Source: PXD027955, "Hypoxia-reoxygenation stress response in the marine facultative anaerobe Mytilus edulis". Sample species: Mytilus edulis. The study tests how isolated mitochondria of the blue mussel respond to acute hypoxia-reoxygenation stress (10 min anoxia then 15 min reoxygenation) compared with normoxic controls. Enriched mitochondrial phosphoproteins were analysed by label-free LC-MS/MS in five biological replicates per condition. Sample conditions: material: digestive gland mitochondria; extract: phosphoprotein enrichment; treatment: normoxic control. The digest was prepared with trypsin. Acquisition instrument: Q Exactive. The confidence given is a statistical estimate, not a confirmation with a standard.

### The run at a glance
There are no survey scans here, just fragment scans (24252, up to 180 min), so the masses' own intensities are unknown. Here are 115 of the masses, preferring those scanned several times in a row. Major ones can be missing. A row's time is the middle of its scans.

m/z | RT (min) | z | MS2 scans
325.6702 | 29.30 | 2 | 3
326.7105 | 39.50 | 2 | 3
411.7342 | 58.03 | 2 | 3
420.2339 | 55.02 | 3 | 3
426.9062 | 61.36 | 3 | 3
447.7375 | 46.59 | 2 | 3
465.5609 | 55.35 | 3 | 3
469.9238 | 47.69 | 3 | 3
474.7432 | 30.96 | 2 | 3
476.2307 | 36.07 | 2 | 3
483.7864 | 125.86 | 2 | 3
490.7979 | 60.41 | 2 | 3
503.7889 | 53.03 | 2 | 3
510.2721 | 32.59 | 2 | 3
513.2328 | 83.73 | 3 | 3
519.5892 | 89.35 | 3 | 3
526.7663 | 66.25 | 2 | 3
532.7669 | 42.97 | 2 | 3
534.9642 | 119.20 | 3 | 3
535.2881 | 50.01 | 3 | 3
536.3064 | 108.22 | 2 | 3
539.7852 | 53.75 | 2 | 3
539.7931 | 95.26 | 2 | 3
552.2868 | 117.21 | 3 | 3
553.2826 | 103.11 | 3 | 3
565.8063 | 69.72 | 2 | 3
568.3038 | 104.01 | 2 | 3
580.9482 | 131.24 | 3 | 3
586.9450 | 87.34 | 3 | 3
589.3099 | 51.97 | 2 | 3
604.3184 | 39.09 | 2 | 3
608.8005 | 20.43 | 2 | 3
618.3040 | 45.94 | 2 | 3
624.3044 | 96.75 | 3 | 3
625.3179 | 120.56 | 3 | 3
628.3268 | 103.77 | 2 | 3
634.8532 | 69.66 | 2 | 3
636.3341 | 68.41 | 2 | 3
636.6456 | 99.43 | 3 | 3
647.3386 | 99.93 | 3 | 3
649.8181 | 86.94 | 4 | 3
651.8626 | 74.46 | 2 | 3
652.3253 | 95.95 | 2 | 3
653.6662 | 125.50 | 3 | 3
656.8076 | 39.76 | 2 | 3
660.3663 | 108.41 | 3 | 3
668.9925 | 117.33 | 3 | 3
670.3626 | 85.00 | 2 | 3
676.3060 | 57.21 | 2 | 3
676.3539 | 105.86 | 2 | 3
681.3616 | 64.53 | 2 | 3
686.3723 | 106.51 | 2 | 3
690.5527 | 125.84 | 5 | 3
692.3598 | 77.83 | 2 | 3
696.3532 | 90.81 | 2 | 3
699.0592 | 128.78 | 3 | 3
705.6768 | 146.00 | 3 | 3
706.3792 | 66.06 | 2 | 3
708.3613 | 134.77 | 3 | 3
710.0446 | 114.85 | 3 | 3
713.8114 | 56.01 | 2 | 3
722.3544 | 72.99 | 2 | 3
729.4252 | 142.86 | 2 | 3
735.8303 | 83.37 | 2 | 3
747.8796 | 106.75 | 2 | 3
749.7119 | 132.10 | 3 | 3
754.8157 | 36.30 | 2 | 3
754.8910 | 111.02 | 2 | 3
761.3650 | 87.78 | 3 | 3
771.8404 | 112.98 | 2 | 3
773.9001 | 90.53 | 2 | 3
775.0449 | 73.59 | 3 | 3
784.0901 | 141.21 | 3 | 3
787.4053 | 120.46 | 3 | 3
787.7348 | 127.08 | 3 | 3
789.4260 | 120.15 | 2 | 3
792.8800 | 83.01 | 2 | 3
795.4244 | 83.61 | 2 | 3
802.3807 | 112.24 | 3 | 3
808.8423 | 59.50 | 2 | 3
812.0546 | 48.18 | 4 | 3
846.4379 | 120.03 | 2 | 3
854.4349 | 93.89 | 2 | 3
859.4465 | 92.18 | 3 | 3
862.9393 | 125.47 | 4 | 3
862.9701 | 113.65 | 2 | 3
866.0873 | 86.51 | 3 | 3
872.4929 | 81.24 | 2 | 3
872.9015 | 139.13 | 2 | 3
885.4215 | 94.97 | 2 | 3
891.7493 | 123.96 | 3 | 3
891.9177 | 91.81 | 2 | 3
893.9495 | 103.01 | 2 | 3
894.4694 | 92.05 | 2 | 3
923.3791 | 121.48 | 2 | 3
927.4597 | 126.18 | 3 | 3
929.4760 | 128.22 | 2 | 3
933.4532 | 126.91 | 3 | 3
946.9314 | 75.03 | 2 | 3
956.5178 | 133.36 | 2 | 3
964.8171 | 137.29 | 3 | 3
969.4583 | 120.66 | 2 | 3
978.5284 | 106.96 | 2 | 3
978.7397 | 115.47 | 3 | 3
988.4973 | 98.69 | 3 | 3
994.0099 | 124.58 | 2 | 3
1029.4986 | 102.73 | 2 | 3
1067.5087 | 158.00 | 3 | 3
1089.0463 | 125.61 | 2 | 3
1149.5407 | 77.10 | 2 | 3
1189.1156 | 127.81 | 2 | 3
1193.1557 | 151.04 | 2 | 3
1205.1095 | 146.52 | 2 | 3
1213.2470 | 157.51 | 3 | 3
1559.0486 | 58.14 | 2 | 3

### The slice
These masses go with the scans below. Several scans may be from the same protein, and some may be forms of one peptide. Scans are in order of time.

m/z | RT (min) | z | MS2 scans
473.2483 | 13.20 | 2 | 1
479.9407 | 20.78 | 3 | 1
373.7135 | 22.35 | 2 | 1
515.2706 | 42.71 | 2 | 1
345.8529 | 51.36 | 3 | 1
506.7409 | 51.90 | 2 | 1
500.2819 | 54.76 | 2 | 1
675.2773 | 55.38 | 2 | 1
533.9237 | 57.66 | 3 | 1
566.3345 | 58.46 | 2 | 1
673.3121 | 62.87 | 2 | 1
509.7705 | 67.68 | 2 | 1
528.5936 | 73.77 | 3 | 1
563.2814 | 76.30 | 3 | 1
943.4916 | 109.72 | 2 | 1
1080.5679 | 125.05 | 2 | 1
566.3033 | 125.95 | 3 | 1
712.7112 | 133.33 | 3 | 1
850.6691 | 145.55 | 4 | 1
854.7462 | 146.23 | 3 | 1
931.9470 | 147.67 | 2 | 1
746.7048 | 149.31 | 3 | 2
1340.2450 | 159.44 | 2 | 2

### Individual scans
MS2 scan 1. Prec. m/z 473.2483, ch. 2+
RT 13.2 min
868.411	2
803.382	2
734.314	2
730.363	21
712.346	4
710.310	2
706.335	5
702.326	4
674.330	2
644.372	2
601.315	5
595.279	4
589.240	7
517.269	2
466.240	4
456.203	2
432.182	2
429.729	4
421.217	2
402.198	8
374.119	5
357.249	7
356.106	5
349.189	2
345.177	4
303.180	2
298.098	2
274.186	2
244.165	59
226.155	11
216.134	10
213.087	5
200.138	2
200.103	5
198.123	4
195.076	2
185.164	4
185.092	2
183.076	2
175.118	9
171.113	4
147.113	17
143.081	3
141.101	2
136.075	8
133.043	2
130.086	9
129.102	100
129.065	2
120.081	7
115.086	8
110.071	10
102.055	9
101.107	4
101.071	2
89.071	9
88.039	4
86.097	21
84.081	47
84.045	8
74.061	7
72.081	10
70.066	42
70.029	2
Ions assigned: y1+ at 147.113, y2+ at 244.165, y3+ at 357.249, y5+ at 601.315, y6+ at 730.363, y7++ at 429.729, b2+ at 216.134, b3+ at 345.177, b5+ at 589.240, b6+ at 702.326, y1-H2O+ at 129.102, y1-NH3+ at 130.086, y2-H2O+ at 226.155, y6-H2O+ at 712.346, y7-NH3++ at 421.217, b2-H2O+ at 198.123, b4-H2O+ at 456.203, a6+ at 674.330, internal EED-H2O at 356.106, internal EED at 374.119, imm P at 70.066, imm E-H2O at 84.045, imm K-NH3 at 84.081, imm L/I at 86.097, imm D at 88.039, imm K at 101.107, imm E at 102.055
Putative IDs: {"SKEEDIPK": "99%"}
From: Thioredoxin-related transmembrane protein 1,Thioredoxin-related transmembrane protein 4 (MEDL_69172, A0A8S3VL69)

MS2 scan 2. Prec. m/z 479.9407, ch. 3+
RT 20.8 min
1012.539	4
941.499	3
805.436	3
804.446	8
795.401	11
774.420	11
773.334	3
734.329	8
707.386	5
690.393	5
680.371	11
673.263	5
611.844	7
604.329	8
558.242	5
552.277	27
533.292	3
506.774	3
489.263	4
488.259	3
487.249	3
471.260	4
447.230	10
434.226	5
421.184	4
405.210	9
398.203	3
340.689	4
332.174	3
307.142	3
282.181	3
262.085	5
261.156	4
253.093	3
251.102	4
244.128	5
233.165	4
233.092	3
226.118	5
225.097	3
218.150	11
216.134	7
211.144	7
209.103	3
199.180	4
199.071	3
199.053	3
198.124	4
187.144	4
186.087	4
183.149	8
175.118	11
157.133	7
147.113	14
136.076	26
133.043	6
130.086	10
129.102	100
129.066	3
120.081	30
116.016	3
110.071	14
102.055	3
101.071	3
Ions assigned: y1+ at 147.113, y2+ at 218.150, y4+ at 434.226, y5+ at 533.292, y6+ at 604.329, y8+ at 804.446, y9+ at 941.499, y9++ at 471.260, y10+ at 1012.539, y10++ at 506.774, y12++ at 611.844, b2+ at 216.134, y1-H2O+ at 129.102, y1-NH3+ at 130.086, y4-NH3++ at 209.103, b2-H2O+ at 198.124, internal PLA at 282.181, imm E at 102.055, imm H at 110.071
Putative IDs: {"SKPLAHSIAVSEAK": "99%"}
From: long-chain-fatty-acid--CoA ligase (MEDL_45892, A0A8S3TI71)

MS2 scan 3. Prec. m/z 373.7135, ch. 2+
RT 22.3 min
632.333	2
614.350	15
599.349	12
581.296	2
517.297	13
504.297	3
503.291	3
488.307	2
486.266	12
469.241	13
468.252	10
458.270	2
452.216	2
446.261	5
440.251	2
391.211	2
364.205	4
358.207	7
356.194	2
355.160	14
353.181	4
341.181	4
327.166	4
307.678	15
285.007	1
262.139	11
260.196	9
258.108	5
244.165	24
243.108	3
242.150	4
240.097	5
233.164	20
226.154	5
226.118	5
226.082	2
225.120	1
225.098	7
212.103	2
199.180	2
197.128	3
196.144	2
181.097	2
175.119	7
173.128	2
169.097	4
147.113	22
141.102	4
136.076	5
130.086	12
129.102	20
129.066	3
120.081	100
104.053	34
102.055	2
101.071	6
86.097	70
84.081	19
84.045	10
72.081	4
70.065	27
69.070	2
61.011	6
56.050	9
Ions assigned: none made
Putative IDs: not identified

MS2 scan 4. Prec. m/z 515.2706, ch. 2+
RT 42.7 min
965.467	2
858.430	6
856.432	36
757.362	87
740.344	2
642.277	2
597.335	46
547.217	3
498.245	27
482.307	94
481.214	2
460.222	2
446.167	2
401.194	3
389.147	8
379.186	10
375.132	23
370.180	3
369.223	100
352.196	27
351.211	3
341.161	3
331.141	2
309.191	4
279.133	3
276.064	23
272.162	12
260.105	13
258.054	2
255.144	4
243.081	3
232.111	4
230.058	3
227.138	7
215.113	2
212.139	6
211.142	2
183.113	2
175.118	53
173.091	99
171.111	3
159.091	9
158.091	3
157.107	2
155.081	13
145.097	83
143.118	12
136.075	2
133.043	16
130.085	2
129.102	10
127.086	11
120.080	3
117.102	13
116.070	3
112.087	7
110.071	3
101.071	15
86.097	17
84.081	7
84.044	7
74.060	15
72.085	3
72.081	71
Ions assigned: none made
Putative IDs: unassigned
Part of the spectrum fits: TAVC[Carbamidomethyl]DIPPR (2+, m/z 514.76): b2+ at 173.091, y1+ at 175.118, b3+ at 272.162, y3+ at 369.223, y4+ at 482.307, b5+ at 547.217, y5+ at 597.335, y6+ at 757.362, y7+ at 856.432

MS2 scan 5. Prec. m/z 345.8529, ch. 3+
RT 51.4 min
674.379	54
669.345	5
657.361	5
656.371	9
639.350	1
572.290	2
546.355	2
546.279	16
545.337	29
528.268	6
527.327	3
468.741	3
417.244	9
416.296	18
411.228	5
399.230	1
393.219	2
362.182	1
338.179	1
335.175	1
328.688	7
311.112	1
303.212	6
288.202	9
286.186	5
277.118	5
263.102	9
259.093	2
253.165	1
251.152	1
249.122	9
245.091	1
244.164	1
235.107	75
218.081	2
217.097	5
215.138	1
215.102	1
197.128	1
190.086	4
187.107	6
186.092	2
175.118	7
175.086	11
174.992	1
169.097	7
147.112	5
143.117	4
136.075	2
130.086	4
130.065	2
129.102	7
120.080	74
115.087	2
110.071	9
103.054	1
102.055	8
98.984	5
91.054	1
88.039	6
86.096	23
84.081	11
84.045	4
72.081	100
Ions assigned: y1+ at 147.112, y2+ at 303.212, y3+ at 416.296, y4+ at 545.337, y5+ at 674.379, y6++ at 411.228, y7++ at 468.741, b2+ at 215.102, y1-H2O+ at 129.102, y1-NH3+ at 130.086, y2-NH3+ at 286.186, y4-H2O+ at 527.327, y5-H2O+ at 656.371, y5-H2O++ at 328.688, a2+ at 187.107, internal DF-CO at 235.107, internal FE-CO at 249.122, internal EE at 259.093, internal DF at 263.102, internal FE at 277.118, imm V at 72.081, imm E-H2O at 84.045, imm K-NH3 at 84.081, imm L/I at 86.096, imm D at 88.039, imm E at 102.055, imm F at 120.080
Putative IDs: {"VDFEEIRK": "99%"}
From: Uncharacterized protein (MEDL_21192, A0A8S3RFE0)

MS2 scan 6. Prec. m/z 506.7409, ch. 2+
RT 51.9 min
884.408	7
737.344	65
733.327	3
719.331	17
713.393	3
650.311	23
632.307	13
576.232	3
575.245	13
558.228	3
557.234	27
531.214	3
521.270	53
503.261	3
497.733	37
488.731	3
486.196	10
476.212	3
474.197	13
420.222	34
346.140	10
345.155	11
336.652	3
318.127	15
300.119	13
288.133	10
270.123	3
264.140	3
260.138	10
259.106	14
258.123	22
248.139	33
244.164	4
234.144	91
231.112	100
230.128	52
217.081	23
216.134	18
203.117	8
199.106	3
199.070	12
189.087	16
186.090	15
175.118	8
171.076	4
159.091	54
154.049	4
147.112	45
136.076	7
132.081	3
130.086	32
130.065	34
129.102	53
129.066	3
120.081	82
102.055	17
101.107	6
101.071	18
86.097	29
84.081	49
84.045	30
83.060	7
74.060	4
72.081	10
Ions assigned: y1+ at 147.112, y2+ at 234.144, y3+ at 420.222, y4+ at 521.270, y5+ at 650.311, y6+ at 737.344, y7+ at 884.408, y1-H2O+ at 129.102, y1-NH3+ at 130.086, y2-H2O+ at 216.134, y4-H2O+ at 503.261, y5-H2O+ at 632.307, y6-H2O+ at 719.331, b2-H2O+ at 258.123, b2-NH3+ at 259.106, b3-H2O+ at 345.155, b3-NH3+ at 346.140, b4-H2O+ at 474.197, b5-H2O+ at 575.245, b5-NH3+ at 576.232, a1+ at 101.071, a2+ at 248.139, prec-H2O++ at 497.733, internal SE-CO at 189.087, internal SE-H2O at 199.070, internal SE at 217.081, internal TW-CO at 260.138, internal TW-H2O at 270.123, internal TW at 288.133, internal SET-H2O at 300.119, internal SET at 318.127, imm T at 74.060, imm E-H2O at 84.045, imm K-NH3 at 84.081, imm K at 101.107, imm E at 102.055, imm F at 120.081, imm W at 159.091
Putative IDs: {"QFSETWSK": "99%"}
From: Thioredoxin-related transmembrane protein 1,Thioredoxin-related transmembrane protein 4 (MEDL_69172, A0A8S3VL69)

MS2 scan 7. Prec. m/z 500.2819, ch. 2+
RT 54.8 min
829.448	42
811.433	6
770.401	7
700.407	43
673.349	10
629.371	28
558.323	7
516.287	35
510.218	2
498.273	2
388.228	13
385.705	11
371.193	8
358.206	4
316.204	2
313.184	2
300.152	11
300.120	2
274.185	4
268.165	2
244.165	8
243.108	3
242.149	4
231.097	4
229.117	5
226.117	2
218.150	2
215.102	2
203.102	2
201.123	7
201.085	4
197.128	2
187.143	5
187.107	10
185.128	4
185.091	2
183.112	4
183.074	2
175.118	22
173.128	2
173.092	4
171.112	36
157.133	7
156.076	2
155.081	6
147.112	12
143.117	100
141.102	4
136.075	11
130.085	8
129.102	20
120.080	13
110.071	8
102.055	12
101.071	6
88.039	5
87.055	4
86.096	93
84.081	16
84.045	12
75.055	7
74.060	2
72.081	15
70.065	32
Ions assigned: y1+ at 175.118, y2+ at 274.185, y3+ at 388.228, y4+ at 516.287, y5+ at 629.371, y6+ at 700.407, y7+ at 829.448, b2+ at 171.112, b3+ at 300.152, b4+ at 371.193, y4-H2O+ at 498.273, y7-H2O+ at 811.433, a2+ at 143.117, internal AI-CO at 157.133, internal EA-CO at 173.092, internal EA-H2O at 183.074, internal AI at 185.128, internal EA at 201.085, internal IQ at 242.149, internal QN at 243.108, internal AIQ at 313.184, imm V at 72.081, imm E-H2O at 84.045, imm L/I at 86.096, imm N at 87.055, imm Q at 101.071, imm E at 102.055
Putative IDs: {"GIEAIQNVR": "99%"}
From: Uncharacterized protein (MEDL_21192, A0A8S3RFE0)

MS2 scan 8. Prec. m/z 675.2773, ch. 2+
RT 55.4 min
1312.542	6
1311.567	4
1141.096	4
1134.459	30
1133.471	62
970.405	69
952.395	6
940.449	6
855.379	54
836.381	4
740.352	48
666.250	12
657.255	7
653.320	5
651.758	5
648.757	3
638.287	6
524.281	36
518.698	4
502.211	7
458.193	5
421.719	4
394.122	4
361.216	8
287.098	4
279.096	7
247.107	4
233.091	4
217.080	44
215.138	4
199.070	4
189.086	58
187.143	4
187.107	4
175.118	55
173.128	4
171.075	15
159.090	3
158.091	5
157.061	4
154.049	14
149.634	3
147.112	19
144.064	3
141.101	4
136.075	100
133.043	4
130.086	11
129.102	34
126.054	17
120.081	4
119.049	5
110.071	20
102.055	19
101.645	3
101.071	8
Ions assigned: y1+ at 175.118, y3+ at 361.216, y4+ at 524.281, y5+ at 653.320, y6+ at 740.352, y7+ at 855.379, y8+ at 970.405, y9+ at 1133.471, b2+ at 217.080, y1-NH3+ at 158.091, y8-H2O+ at 952.395, b2-H2O+ at 199.070, a2+ at 189.086, internal SV at 187.107, internal YD at 279.096, internal YDD at 394.122, imm E at 102.055, imm Y at 136.075
Putative IDs: {"SEYDDSEYSVR": "99%"}
From: SNX7_30 (MEDL_33055, A0A8S3SCS7)

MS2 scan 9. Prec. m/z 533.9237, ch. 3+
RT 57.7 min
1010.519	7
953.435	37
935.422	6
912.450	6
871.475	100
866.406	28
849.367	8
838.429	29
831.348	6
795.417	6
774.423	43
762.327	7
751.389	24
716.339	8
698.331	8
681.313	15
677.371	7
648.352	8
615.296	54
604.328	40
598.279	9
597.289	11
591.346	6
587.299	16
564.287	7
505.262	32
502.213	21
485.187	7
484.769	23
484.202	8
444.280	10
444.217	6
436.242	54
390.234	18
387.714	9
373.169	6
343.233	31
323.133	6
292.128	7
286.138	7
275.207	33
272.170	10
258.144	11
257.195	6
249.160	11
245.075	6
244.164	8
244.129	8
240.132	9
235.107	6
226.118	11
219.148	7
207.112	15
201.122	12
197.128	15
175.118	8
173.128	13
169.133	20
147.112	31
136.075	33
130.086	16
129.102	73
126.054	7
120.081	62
Ions assigned: y1+ at 147.112, y2+ at 275.207, y3+ at 390.234, y4+ at 505.262, y5+ at 604.328, y6+ at 751.389, y7+ at 838.429, b2+ at 258.144, b3+ at 373.169, b4+ at 502.213, b5+ at 615.296, b6+ at 762.327, b7+ at 849.367, y1-H2O+ at 129.102, y1-NH3+ at 130.086, y2-H2O+ at 257.195, y4-H2O++ at 244.129, y5-NH3+ at 587.299, b2-H2O+ at 240.132, b4-H2O+ at 484.202, b4-NH3+ at 485.187, b5-H2O+ at 597.289, b6-CH4SO+ at 698.331, b7-H2O+ at 831.348, imm F at 120.081
Putative IDs: {"KEDELM[Oxidation]SFVDDKK": "99%"}
From: Thioredoxin-related transmembrane protein 1,Thioredoxin-related transmembrane protein 4 (MEDL_69172, A0A8S3VL69)
Likely interfering peptide: VPPPINQFR (2+, m/z 534.30): y1+ at 175.118, b2+ at 197.128, y4+ at 564.287, y5+ at 677.371, y6+ at 774.423, y7+ at 871.475

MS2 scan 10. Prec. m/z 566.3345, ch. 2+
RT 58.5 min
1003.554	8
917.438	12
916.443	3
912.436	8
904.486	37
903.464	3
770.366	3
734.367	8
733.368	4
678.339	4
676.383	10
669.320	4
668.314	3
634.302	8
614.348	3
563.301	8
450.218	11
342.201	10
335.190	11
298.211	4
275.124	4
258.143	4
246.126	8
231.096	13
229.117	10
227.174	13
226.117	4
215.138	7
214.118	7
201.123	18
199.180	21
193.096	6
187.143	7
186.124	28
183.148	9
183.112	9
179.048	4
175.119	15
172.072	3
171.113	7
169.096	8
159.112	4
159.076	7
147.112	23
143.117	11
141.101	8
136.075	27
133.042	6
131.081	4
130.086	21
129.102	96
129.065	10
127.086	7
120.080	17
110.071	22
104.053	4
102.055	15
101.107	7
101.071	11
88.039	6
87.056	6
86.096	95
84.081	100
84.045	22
Ions assigned: y1+ at 147.112, y3+ at 335.190, y4+ at 450.218, y5+ at 563.301, y6+ at 676.383, y8+ at 904.486, y9+ at 1003.554, y1-H2O+ at 129.102, y1-NH3+ at 130.086, a1+ at 101.107, internal DIL at 342.201, imm K-NH3 at 84.081, imm L/I at 86.096, imm D at 88.039
Putative IDs: {"KVDILIDTSK": "99%"}
From: SAM50 (MEDL_36870, A0A8S3STP7)

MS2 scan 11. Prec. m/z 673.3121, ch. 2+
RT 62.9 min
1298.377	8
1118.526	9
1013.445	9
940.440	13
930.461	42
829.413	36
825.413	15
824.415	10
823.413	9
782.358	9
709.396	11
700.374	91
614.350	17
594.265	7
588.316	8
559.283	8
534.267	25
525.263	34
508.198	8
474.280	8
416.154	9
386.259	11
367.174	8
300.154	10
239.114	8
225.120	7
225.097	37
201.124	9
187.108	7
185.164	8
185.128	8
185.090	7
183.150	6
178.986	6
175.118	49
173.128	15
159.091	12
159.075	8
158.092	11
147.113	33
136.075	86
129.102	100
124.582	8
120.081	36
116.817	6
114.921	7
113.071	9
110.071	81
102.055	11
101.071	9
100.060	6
Ions assigned: y1+ at 175.118, y3+ at 474.280, y5+ at 700.374, y6+ at 829.413, y7+ at 930.461, y8++ at 534.267, b3+ at 416.154, y1-NH3+ at 158.092, y8-H2O++ at 525.263, internal HT at 239.114, imm E at 102.055, imm H at 110.071, imm Y at 136.075, imm W at 159.091
Putative IDs: {"YDHTEPEIWR": "99%"}
From: FAM126 (MEDL_53414, A0A8S3U5U8)

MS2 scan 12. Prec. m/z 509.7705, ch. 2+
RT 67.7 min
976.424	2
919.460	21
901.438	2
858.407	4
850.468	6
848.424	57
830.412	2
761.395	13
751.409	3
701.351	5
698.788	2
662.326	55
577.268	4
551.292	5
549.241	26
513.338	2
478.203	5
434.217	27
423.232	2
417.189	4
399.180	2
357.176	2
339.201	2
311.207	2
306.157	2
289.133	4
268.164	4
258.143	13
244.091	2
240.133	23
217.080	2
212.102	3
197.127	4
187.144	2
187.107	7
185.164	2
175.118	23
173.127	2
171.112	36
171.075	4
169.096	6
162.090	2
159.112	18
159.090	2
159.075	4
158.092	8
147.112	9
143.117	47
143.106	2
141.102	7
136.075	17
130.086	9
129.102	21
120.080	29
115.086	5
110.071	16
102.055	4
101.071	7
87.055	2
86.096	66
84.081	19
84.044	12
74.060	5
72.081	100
Ions assigned: y1+ at 175.118, y2+ at 306.157, y3+ at 434.217, y4+ at 549.241, y5+ at 662.326, y6+ at 761.395, y7+ at 848.424, y8+ at 919.460, b2+ at 171.112, b3+ at 258.143, y1-NH3+ at 158.092, y2-NH3+ at 289.133, y3-NH3+ at 417.189, y7-H2O+ at 830.412, b3-H2O+ at 240.133, b4-H2O+ at 339.201, a2+ at 143.117, internal AS at 159.075, internal SV-CO at 159.112, internal SV-H2O at 169.096, internal SV at 187.107, internal DQ at 244.091, internal LDQ at 357.176, imm V at 72.081, imm Q-NH3 at 84.044, imm L/I at 86.096, imm Q at 101.071
Putative IDs: {"VASVLDQMR": "99%"}
From: ADPGK (MEDL_43337, A0A8S3THE2)

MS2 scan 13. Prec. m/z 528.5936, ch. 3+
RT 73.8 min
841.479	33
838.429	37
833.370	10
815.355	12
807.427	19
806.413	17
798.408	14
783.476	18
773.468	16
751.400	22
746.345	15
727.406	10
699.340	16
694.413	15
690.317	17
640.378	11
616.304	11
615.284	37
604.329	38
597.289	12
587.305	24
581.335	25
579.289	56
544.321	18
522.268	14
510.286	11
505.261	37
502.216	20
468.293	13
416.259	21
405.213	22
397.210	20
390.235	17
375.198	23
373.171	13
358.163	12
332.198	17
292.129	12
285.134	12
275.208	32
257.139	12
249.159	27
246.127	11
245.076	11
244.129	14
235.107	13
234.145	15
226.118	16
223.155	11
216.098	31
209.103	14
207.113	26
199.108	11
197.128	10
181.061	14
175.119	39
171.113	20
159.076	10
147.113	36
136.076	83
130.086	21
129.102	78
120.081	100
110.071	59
Against scan 9, this peptide measures about 15.99 Da lighter. Recurring here: scan 9's b4+, y1+, y2+, y3+, y4+, y5+, y6+ and y7+. Shifted by that mass: scan 9's b6+ to 746.345, b7+ to 833.370.
Ions assigned: y1+ at 147.113, y2+ at 275.208, y3+ at 390.235, y4+ at 505.261, y5+ at 604.329, y6+ at 751.400, y7+ at 838.429, b3+ at 373.171, b4+ at 502.216, b6+ at 746.345, b7+ at 833.370, y1-H2O+ at 129.102, y1-NH3+ at 130.086, y4-H2O++ at 244.129, y5-NH3+ at 587.305, b5-H2O+ at 597.289, b7-H2O+ at 815.355, internal DEL at 358.163, imm F at 120.081
Putative IDs: {"KEDELMSFVDDKK": "98%"}
From: Thioredoxin-related transmembrane protein 1,Thioredoxin-related transmembrane protein 4 (MEDL_69172, A0A8S3VL69)

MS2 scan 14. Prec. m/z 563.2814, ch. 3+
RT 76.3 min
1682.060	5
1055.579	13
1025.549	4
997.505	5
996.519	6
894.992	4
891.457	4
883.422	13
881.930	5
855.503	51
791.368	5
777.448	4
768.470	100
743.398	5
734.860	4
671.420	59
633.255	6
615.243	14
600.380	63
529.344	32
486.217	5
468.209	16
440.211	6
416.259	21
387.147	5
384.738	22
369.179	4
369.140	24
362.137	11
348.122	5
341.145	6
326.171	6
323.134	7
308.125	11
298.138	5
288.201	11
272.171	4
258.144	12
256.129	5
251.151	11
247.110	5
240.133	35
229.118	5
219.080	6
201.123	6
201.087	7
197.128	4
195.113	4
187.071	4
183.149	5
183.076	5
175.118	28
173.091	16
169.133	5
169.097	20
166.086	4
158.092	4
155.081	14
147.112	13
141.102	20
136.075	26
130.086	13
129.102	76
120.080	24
Ions assigned: y1+ at 175.118, y2+ at 288.201, y3+ at 416.259, y4+ at 529.344, y5+ at 600.380, y6+ at 671.420, y7+ at 768.470, y7++ at 384.738, y8+ at 855.503, y10+ at 1055.579, b2+ at 201.087, b4+ at 387.147, b5+ at 486.217, b6+ at 633.255, y1-NH3+ at 158.092, b2-H2O+ at 183.076, b4-H2O+ at 369.140, b5-H2O+ at 468.209, b6-H2O+ at 615.243, a2+ at 173.091, internal PA-CO at 141.102, internal PA at 169.097, internal AD at 187.071, internal M[Oxidation]A at 219.080, internal PAA at 240.133, internal VM[Oxidation] at 247.110, internal SPA at 256.129, internal M[Oxidation]AE at 348.122, internal DVM[Oxidation] at 362.137
Putative IDs: {"EAADVM[Oxidation]AESPAAIQLR": "99%"}
From: STOM (MEDL_7765, A0A8S3QC09)

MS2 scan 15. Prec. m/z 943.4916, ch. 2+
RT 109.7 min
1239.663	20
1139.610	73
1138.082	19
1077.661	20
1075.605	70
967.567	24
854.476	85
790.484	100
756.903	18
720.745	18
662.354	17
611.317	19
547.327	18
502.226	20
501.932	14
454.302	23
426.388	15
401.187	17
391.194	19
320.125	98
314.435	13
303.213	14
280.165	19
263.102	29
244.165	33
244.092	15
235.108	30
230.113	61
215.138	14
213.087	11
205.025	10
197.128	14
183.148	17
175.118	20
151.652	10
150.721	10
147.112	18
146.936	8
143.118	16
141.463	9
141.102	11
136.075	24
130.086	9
Ions assigned: y1+ at 147.112, y2+ at 244.165, y4+ at 454.302, y8+ at 854.476, y9+ at 967.567, y11+ at 1139.610, b2+ at 263.102, b3+ at 320.125, y1-NH3+ at 130.086, y8-CH4SO+ at 790.484, y11-CH4SO+ at 1075.605, b5-H2O+ at 502.226, a2+ at 235.108, internal PV at 197.128, internal TQ at 230.113, internal PVGM[Oxidation] at 401.187, internal PVGM[Oxidation]PI at 611.317
Putative IDs: {"DFGVTQVGDIPVGM[Oxidation]PIPK": "90%"}
From: STAS domain-containing protein (MEDL_20594, A0A8S3RGW0)

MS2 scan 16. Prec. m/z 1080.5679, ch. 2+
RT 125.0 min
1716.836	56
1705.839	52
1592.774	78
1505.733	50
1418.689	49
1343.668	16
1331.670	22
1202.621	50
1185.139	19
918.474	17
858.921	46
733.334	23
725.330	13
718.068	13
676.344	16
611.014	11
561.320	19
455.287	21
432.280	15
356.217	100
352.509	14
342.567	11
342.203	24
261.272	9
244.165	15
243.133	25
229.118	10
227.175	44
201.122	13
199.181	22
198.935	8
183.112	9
Ions assigned: y4+ at 432.280, y5+ at 561.320, y6+ at 676.344, y8+ at 918.474, y11+ at 1202.621, y12+ at 1331.670, y13+ at 1418.689, y14+ at 1505.733, y15+ at 1592.774, y16+ at 1705.839, b2+ at 227.175, b3+ at 356.217, b4+ at 455.287, a2+ at 199.181, internal LS-H2O at 183.112, internal LS at 201.122, internal EV at 229.118, internal LE at 243.133, internal LEV at 342.203
Putative IDs: {"ILEVLSSSEGNILEDETAIK": "99%"}
From: DNAH (MEDL_32779, A0A8S3SEU0)

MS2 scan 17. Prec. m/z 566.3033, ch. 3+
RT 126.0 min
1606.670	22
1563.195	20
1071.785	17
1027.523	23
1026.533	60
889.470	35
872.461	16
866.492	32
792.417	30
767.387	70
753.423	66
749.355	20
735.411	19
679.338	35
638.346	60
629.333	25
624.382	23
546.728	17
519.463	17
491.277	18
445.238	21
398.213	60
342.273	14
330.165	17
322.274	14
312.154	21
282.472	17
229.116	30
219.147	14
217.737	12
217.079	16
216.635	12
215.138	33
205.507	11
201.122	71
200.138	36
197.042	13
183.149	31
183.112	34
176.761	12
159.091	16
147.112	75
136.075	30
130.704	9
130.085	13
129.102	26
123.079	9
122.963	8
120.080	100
Ions assigned: y1+ at 147.112, y3+ at 398.213, y5+ at 624.382, y6+ at 753.423, y8+ at 1026.533, y13++ at 792.417, b2+ at 229.116, y1-H2O+ at 129.102, y1-NH3+ at 130.085, y6-H2O+ at 735.411, b13-NH3++ at 767.387, a2+ at 201.122, internal LSE-H2O at 312.154, internal LSE at 330.165
Putative IDs: {"LDLSEIC[Carbamidomethyl]LELLHNK": "99%"}
From: ER membrane protein complex subunit 2 (MEDL_30555, A0A8S3SE89)

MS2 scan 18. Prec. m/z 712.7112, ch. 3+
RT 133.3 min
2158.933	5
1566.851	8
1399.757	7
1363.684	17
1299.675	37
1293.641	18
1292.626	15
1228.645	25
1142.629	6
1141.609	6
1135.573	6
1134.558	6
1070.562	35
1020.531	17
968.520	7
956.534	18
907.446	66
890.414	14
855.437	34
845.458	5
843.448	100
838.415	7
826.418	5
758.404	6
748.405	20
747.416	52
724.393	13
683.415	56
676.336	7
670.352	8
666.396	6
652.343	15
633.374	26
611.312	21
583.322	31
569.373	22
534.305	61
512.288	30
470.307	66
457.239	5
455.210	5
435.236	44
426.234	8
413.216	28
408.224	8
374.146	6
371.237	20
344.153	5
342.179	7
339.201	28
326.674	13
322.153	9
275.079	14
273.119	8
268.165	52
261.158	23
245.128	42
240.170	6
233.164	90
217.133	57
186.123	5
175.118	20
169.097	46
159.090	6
Ions assigned: none made
Putative IDs: unidentified

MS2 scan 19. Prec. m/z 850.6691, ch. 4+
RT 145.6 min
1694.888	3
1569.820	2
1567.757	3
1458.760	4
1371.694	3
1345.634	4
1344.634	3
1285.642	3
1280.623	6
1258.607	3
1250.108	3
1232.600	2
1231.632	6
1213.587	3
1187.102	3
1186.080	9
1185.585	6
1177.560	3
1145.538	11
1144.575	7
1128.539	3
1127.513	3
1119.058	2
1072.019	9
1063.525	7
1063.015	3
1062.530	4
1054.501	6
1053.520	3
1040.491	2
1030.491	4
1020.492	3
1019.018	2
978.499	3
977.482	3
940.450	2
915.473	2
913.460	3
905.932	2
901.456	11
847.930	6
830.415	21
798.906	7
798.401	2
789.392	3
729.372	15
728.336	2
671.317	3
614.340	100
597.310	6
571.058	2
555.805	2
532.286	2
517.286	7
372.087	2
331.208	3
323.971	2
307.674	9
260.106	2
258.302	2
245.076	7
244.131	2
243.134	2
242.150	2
Ions assigned: y3+ at 331.208, y4+ at 517.286, y5+ at 614.340, y5++ at 307.674, y6+ at 729.372, y7+ at 830.415, y8+ at 901.456, y9+ at 1030.491, y10+ at 1145.538, y12+ at 1345.634, b11+ at 1258.607, b12+ at 1371.694, b13+ at 1458.760, b14++ at 798.401, b15+ at 1694.888, b15++ at 847.930, b16++ at 913.460, b17++ at 977.482, b21++ at 1185.585, b22++ at 1250.108, b23++ at 1285.642, y5-NH3+ at 597.310, y10-H2O+ at 1127.513, y21-H2O++ at 1177.560, b14-H2O++ at 789.392, b18-H2O++ at 1019.018, b19-H2O++ at 1062.530, b19-NH3++ at 1063.015, b20-H2O++ at 1119.058, internal EI at 243.134, internal DE at 245.076, internal MQ at 260.106, b19-NH3++ 13C at 1063.525, b21++ 13C at 1186.080
Putative IDs: {"NLSEILSDRETISHVMQTSLDEATDPWGVR": "99%"}
From: STOM (MEDL_7765, A0A8S3QC09)

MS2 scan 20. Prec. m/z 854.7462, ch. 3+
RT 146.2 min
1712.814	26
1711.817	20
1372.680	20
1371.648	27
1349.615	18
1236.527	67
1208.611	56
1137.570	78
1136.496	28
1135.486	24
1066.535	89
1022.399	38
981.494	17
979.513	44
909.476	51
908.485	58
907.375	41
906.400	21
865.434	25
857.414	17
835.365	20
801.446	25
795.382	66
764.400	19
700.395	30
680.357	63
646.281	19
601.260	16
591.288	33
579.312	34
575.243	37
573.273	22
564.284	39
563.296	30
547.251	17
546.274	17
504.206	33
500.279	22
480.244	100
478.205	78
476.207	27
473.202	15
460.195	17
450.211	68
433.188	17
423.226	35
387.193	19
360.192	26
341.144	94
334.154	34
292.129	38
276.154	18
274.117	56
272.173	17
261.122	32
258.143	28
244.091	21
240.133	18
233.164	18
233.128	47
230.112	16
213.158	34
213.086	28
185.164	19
Ions assigned: y2+ at 276.154, y3+ at 423.226, y4+ at 480.244, y5+ at 579.312, y6+ at 680.357, y7+ at 795.382, y8+ at 908.485, y9+ at 979.513, y10+ at 1066.535, y11+ at 1137.570, y12+ at 1208.611, y16+ at 1711.817, b3+ at 292.129, b4+ at 478.205, b5+ at 591.288, y2-H2O+ at 258.143, b3-H2O+ at 274.117, b4-H2O+ at 460.195, b5-H2O+ at 573.273, a4+ at 450.211, a5+ at 563.296, internal PD at 213.086, internal AAS at 230.112, internal PY-CO at 233.128, internal DQ at 244.091, internal PY at 261.122, internal FW at 334.154, internal PDQ at 341.144, internal PYPD at 473.202, internal YPDQ at 504.206, internal PDQYA at 575.243, internal PYPDQ at 601.260, internal PDQYAA at 646.281, y16+ 13C at 1712.814
Putative IDs: {"GSFWIPYPDQYAASALDTVGFEK": "99%"}
From: HSD17B12 (MEDL_24823, A0A8S3RWR4)

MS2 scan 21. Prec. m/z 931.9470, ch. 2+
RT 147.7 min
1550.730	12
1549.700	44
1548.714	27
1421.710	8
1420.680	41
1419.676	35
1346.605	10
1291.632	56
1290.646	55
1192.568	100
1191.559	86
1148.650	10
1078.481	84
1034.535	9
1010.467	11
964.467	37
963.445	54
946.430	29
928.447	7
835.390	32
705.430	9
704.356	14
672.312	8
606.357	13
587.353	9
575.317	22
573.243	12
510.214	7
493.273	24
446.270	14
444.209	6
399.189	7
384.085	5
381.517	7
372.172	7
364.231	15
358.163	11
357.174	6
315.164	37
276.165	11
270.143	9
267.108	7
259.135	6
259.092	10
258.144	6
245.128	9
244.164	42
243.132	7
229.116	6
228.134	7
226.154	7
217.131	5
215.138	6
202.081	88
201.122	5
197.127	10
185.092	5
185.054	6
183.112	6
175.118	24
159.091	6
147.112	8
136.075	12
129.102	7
Ions assigned: y1+ at 175.118, y2+ at 276.165, y4+ at 446.270, y5+ at 575.317, y6+ at 704.356, y7+ at 835.390, y8+ at 963.445, y9+ at 1078.481, y10+ at 1191.559, y11+ at 1290.646, y12+ at 1419.676, y13+ at 1548.714, b2+ at 202.081, b3+ at 315.164, b4+ at 444.209, b5+ at 573.243, b6+ at 672.312, y2-NH3+ at 259.135, y8-NH3+ at 946.430, b2-NH3+ at 185.054, b9-H2O+ at 1010.467, internal VT-H2O at 183.112, internal VT at 201.122, internal IE-CO at 215.138, internal NI at 228.134, internal EV at 229.116, internal IE at 243.132, internal EE at 259.092, internal NIE at 357.174, internal IEE at 372.172, y10+ 13C at 1192.568, y12+ 13C at 1420.680
Putative IDs: {"SNIEEVIDQMEEAVTR": "99%"}
From: E1.1.1.30 (MEDL_26568, A0A8S3RSU7)

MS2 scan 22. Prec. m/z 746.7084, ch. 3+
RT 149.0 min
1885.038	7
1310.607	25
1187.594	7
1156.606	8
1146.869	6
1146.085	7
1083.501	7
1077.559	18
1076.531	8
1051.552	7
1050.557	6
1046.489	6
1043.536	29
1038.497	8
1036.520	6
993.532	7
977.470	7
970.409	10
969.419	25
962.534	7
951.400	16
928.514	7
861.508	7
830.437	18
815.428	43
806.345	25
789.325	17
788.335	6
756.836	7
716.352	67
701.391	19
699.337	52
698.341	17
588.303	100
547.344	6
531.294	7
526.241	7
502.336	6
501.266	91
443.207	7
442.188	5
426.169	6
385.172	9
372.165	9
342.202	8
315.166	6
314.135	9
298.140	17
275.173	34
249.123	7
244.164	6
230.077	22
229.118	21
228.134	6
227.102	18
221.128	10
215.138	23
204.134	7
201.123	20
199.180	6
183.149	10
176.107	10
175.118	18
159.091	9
Ions assigned: y2+ at 204.134, y3+ at 275.173, y5+ at 501.266, y6+ at 588.303, y7+ at 716.352, y8+ at 815.428, y9+ at 928.514, y10+ at 1043.536, y11+ at 1156.606, b3+ at 372.165, b4+ at 443.207, b7+ at 806.345, b8+ at 969.419, b11+ at 1310.607, y7-H2O+ at 698.341, y7-NH3+ at 699.337, b5-H2O+ at 526.241, b7-H2O+ at 788.335, b7-NH3+ at 789.325, b8-H2O+ at 951.400, internal LD-CO at 201.123, internal TF-CO at 221.128, internal PE at 227.102, internal VQ at 228.134, internal LD at 229.118, internal TF at 249.123, internal PEA at 298.140, internal SPE at 314.135, internal VQS at 315.166, internal LLD at 342.202, internal SPEA at 385.172, internal FDY at 426.169, imm W at 159.091
Putative IDs: {"WGQATFDYLLDLVQSPEAGK": "99%"}
From: DAO (MEDL_40358, A0A8S3T6B5)

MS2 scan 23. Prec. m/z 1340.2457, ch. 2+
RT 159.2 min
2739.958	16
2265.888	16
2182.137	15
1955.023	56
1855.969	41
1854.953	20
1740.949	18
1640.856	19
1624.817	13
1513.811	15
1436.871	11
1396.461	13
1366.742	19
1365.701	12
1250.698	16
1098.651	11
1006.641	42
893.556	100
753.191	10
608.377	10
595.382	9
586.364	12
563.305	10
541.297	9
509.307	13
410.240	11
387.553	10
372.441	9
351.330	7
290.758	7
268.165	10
Ions assigned: none made
Putative IDs: none found

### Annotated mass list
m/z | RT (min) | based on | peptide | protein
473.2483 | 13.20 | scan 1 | SKEEDIPK | Thioredoxin-related transmembrane protein 1,Thioredoxin-related transmembrane protein 4 (A0A8S3VL69)
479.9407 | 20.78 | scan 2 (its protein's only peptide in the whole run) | SKPLAHSIAVSEAK | long-chain-fatty-acid--CoA ligase (A0A8S3TI71) (rests on one peptide)
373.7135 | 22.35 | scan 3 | unassigned | -
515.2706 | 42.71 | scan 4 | unassigned | -
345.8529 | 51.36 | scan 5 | VDFEEIRK | Uncharacterized protein (A0A8S3RFE0)
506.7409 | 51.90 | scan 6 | QFSETWSK | Thioredoxin-related transmembrane protein 1,Thioredoxin-related transmembrane protein 4 (A0A8S3VL69)
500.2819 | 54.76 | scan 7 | GIEAIQNVR | Uncharacterized protein (A0A8S3RFE0)
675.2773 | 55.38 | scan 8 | SEYDDSEYSVR | SNX7_30 (A0A8S3SCS7)
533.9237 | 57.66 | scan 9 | KEDELM[Oxidation]SFVDDKK | Thioredoxin-related transmembrane protein 1,Thioredoxin-related transmembrane protein 4 (A0A8S3VL69)
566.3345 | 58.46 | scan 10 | KVDILIDTSK | SAM50 (A0A8S3STP7)
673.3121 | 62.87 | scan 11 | YDHTEPEIWR | FAM126 (A0A8S3U5U8)
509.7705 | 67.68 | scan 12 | VASVLDQMR | ADPGK (A0A8S3THE2)
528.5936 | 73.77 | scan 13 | KEDELMSFVDDKK | Thioredoxin-related transmembrane protein 1,Thioredoxin-related transmembrane protein 4 (A0A8S3VL69)
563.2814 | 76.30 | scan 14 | EAADVM[Oxidation]AESPAAIQLR | STOM (A0A8S3QC09)
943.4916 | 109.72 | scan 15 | DFGVTQVGDIPVGM[Oxidation]PIPK | STAS domain-containing protein (A0A8S3RGW0)
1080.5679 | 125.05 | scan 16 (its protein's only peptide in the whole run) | ILEVLSSSEGNILEDETAIK | DNAH (A0A8S3SEU0) (rests on one peptide)
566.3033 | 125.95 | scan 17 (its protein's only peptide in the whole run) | LDLSEIC[Carbamidomethyl]LELLHNK | ER membrane protein complex subunit 2 (A0A8S3SE89) (rests on one peptide)
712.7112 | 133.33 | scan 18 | unassigned | -
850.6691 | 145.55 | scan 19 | NLSEILSDRETISHVMQTSLDEATDPWGVR | STOM (A0A8S3QC09)
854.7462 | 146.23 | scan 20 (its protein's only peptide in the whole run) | GSFWIPYPDQYAASALDTVGFEK | HSD17B12 (A0A8S3RWR4) (rests on one peptide)
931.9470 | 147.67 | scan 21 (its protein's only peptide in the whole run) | SNIEEVIDQMEEAVTR | E1.1.1.30 (A0A8S3RSU7) (rests on one peptide)
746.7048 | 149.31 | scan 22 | WGQATFDYLLDLVQSPEAGK | DAO (A0A8S3T6B5)
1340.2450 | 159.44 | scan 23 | unassigned | -

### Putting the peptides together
- Scans 1, 6, 9 and 13: 3 peptides of Thioredoxin-related transmembrane protein 1,Thioredoxin-related transmembrane protein 4 (MEDL_69172, A0A8S3VL69). These scans cover residues 30-37, 88-100 and 229-236 of its 254 residues.
- Scans 5 and 7: 2 peptides of Uncharacterized protein (MEDL_21192, A0A8S3RFE0). These scans cover residues 135-142 and 147-155 of its 304 residues.
- Scans 14 and 19: 2 peptides of STOM (MEDL_7765, A0A8S3QC09). These scans cover residues 405-434 and 482-497 of its 540 residues.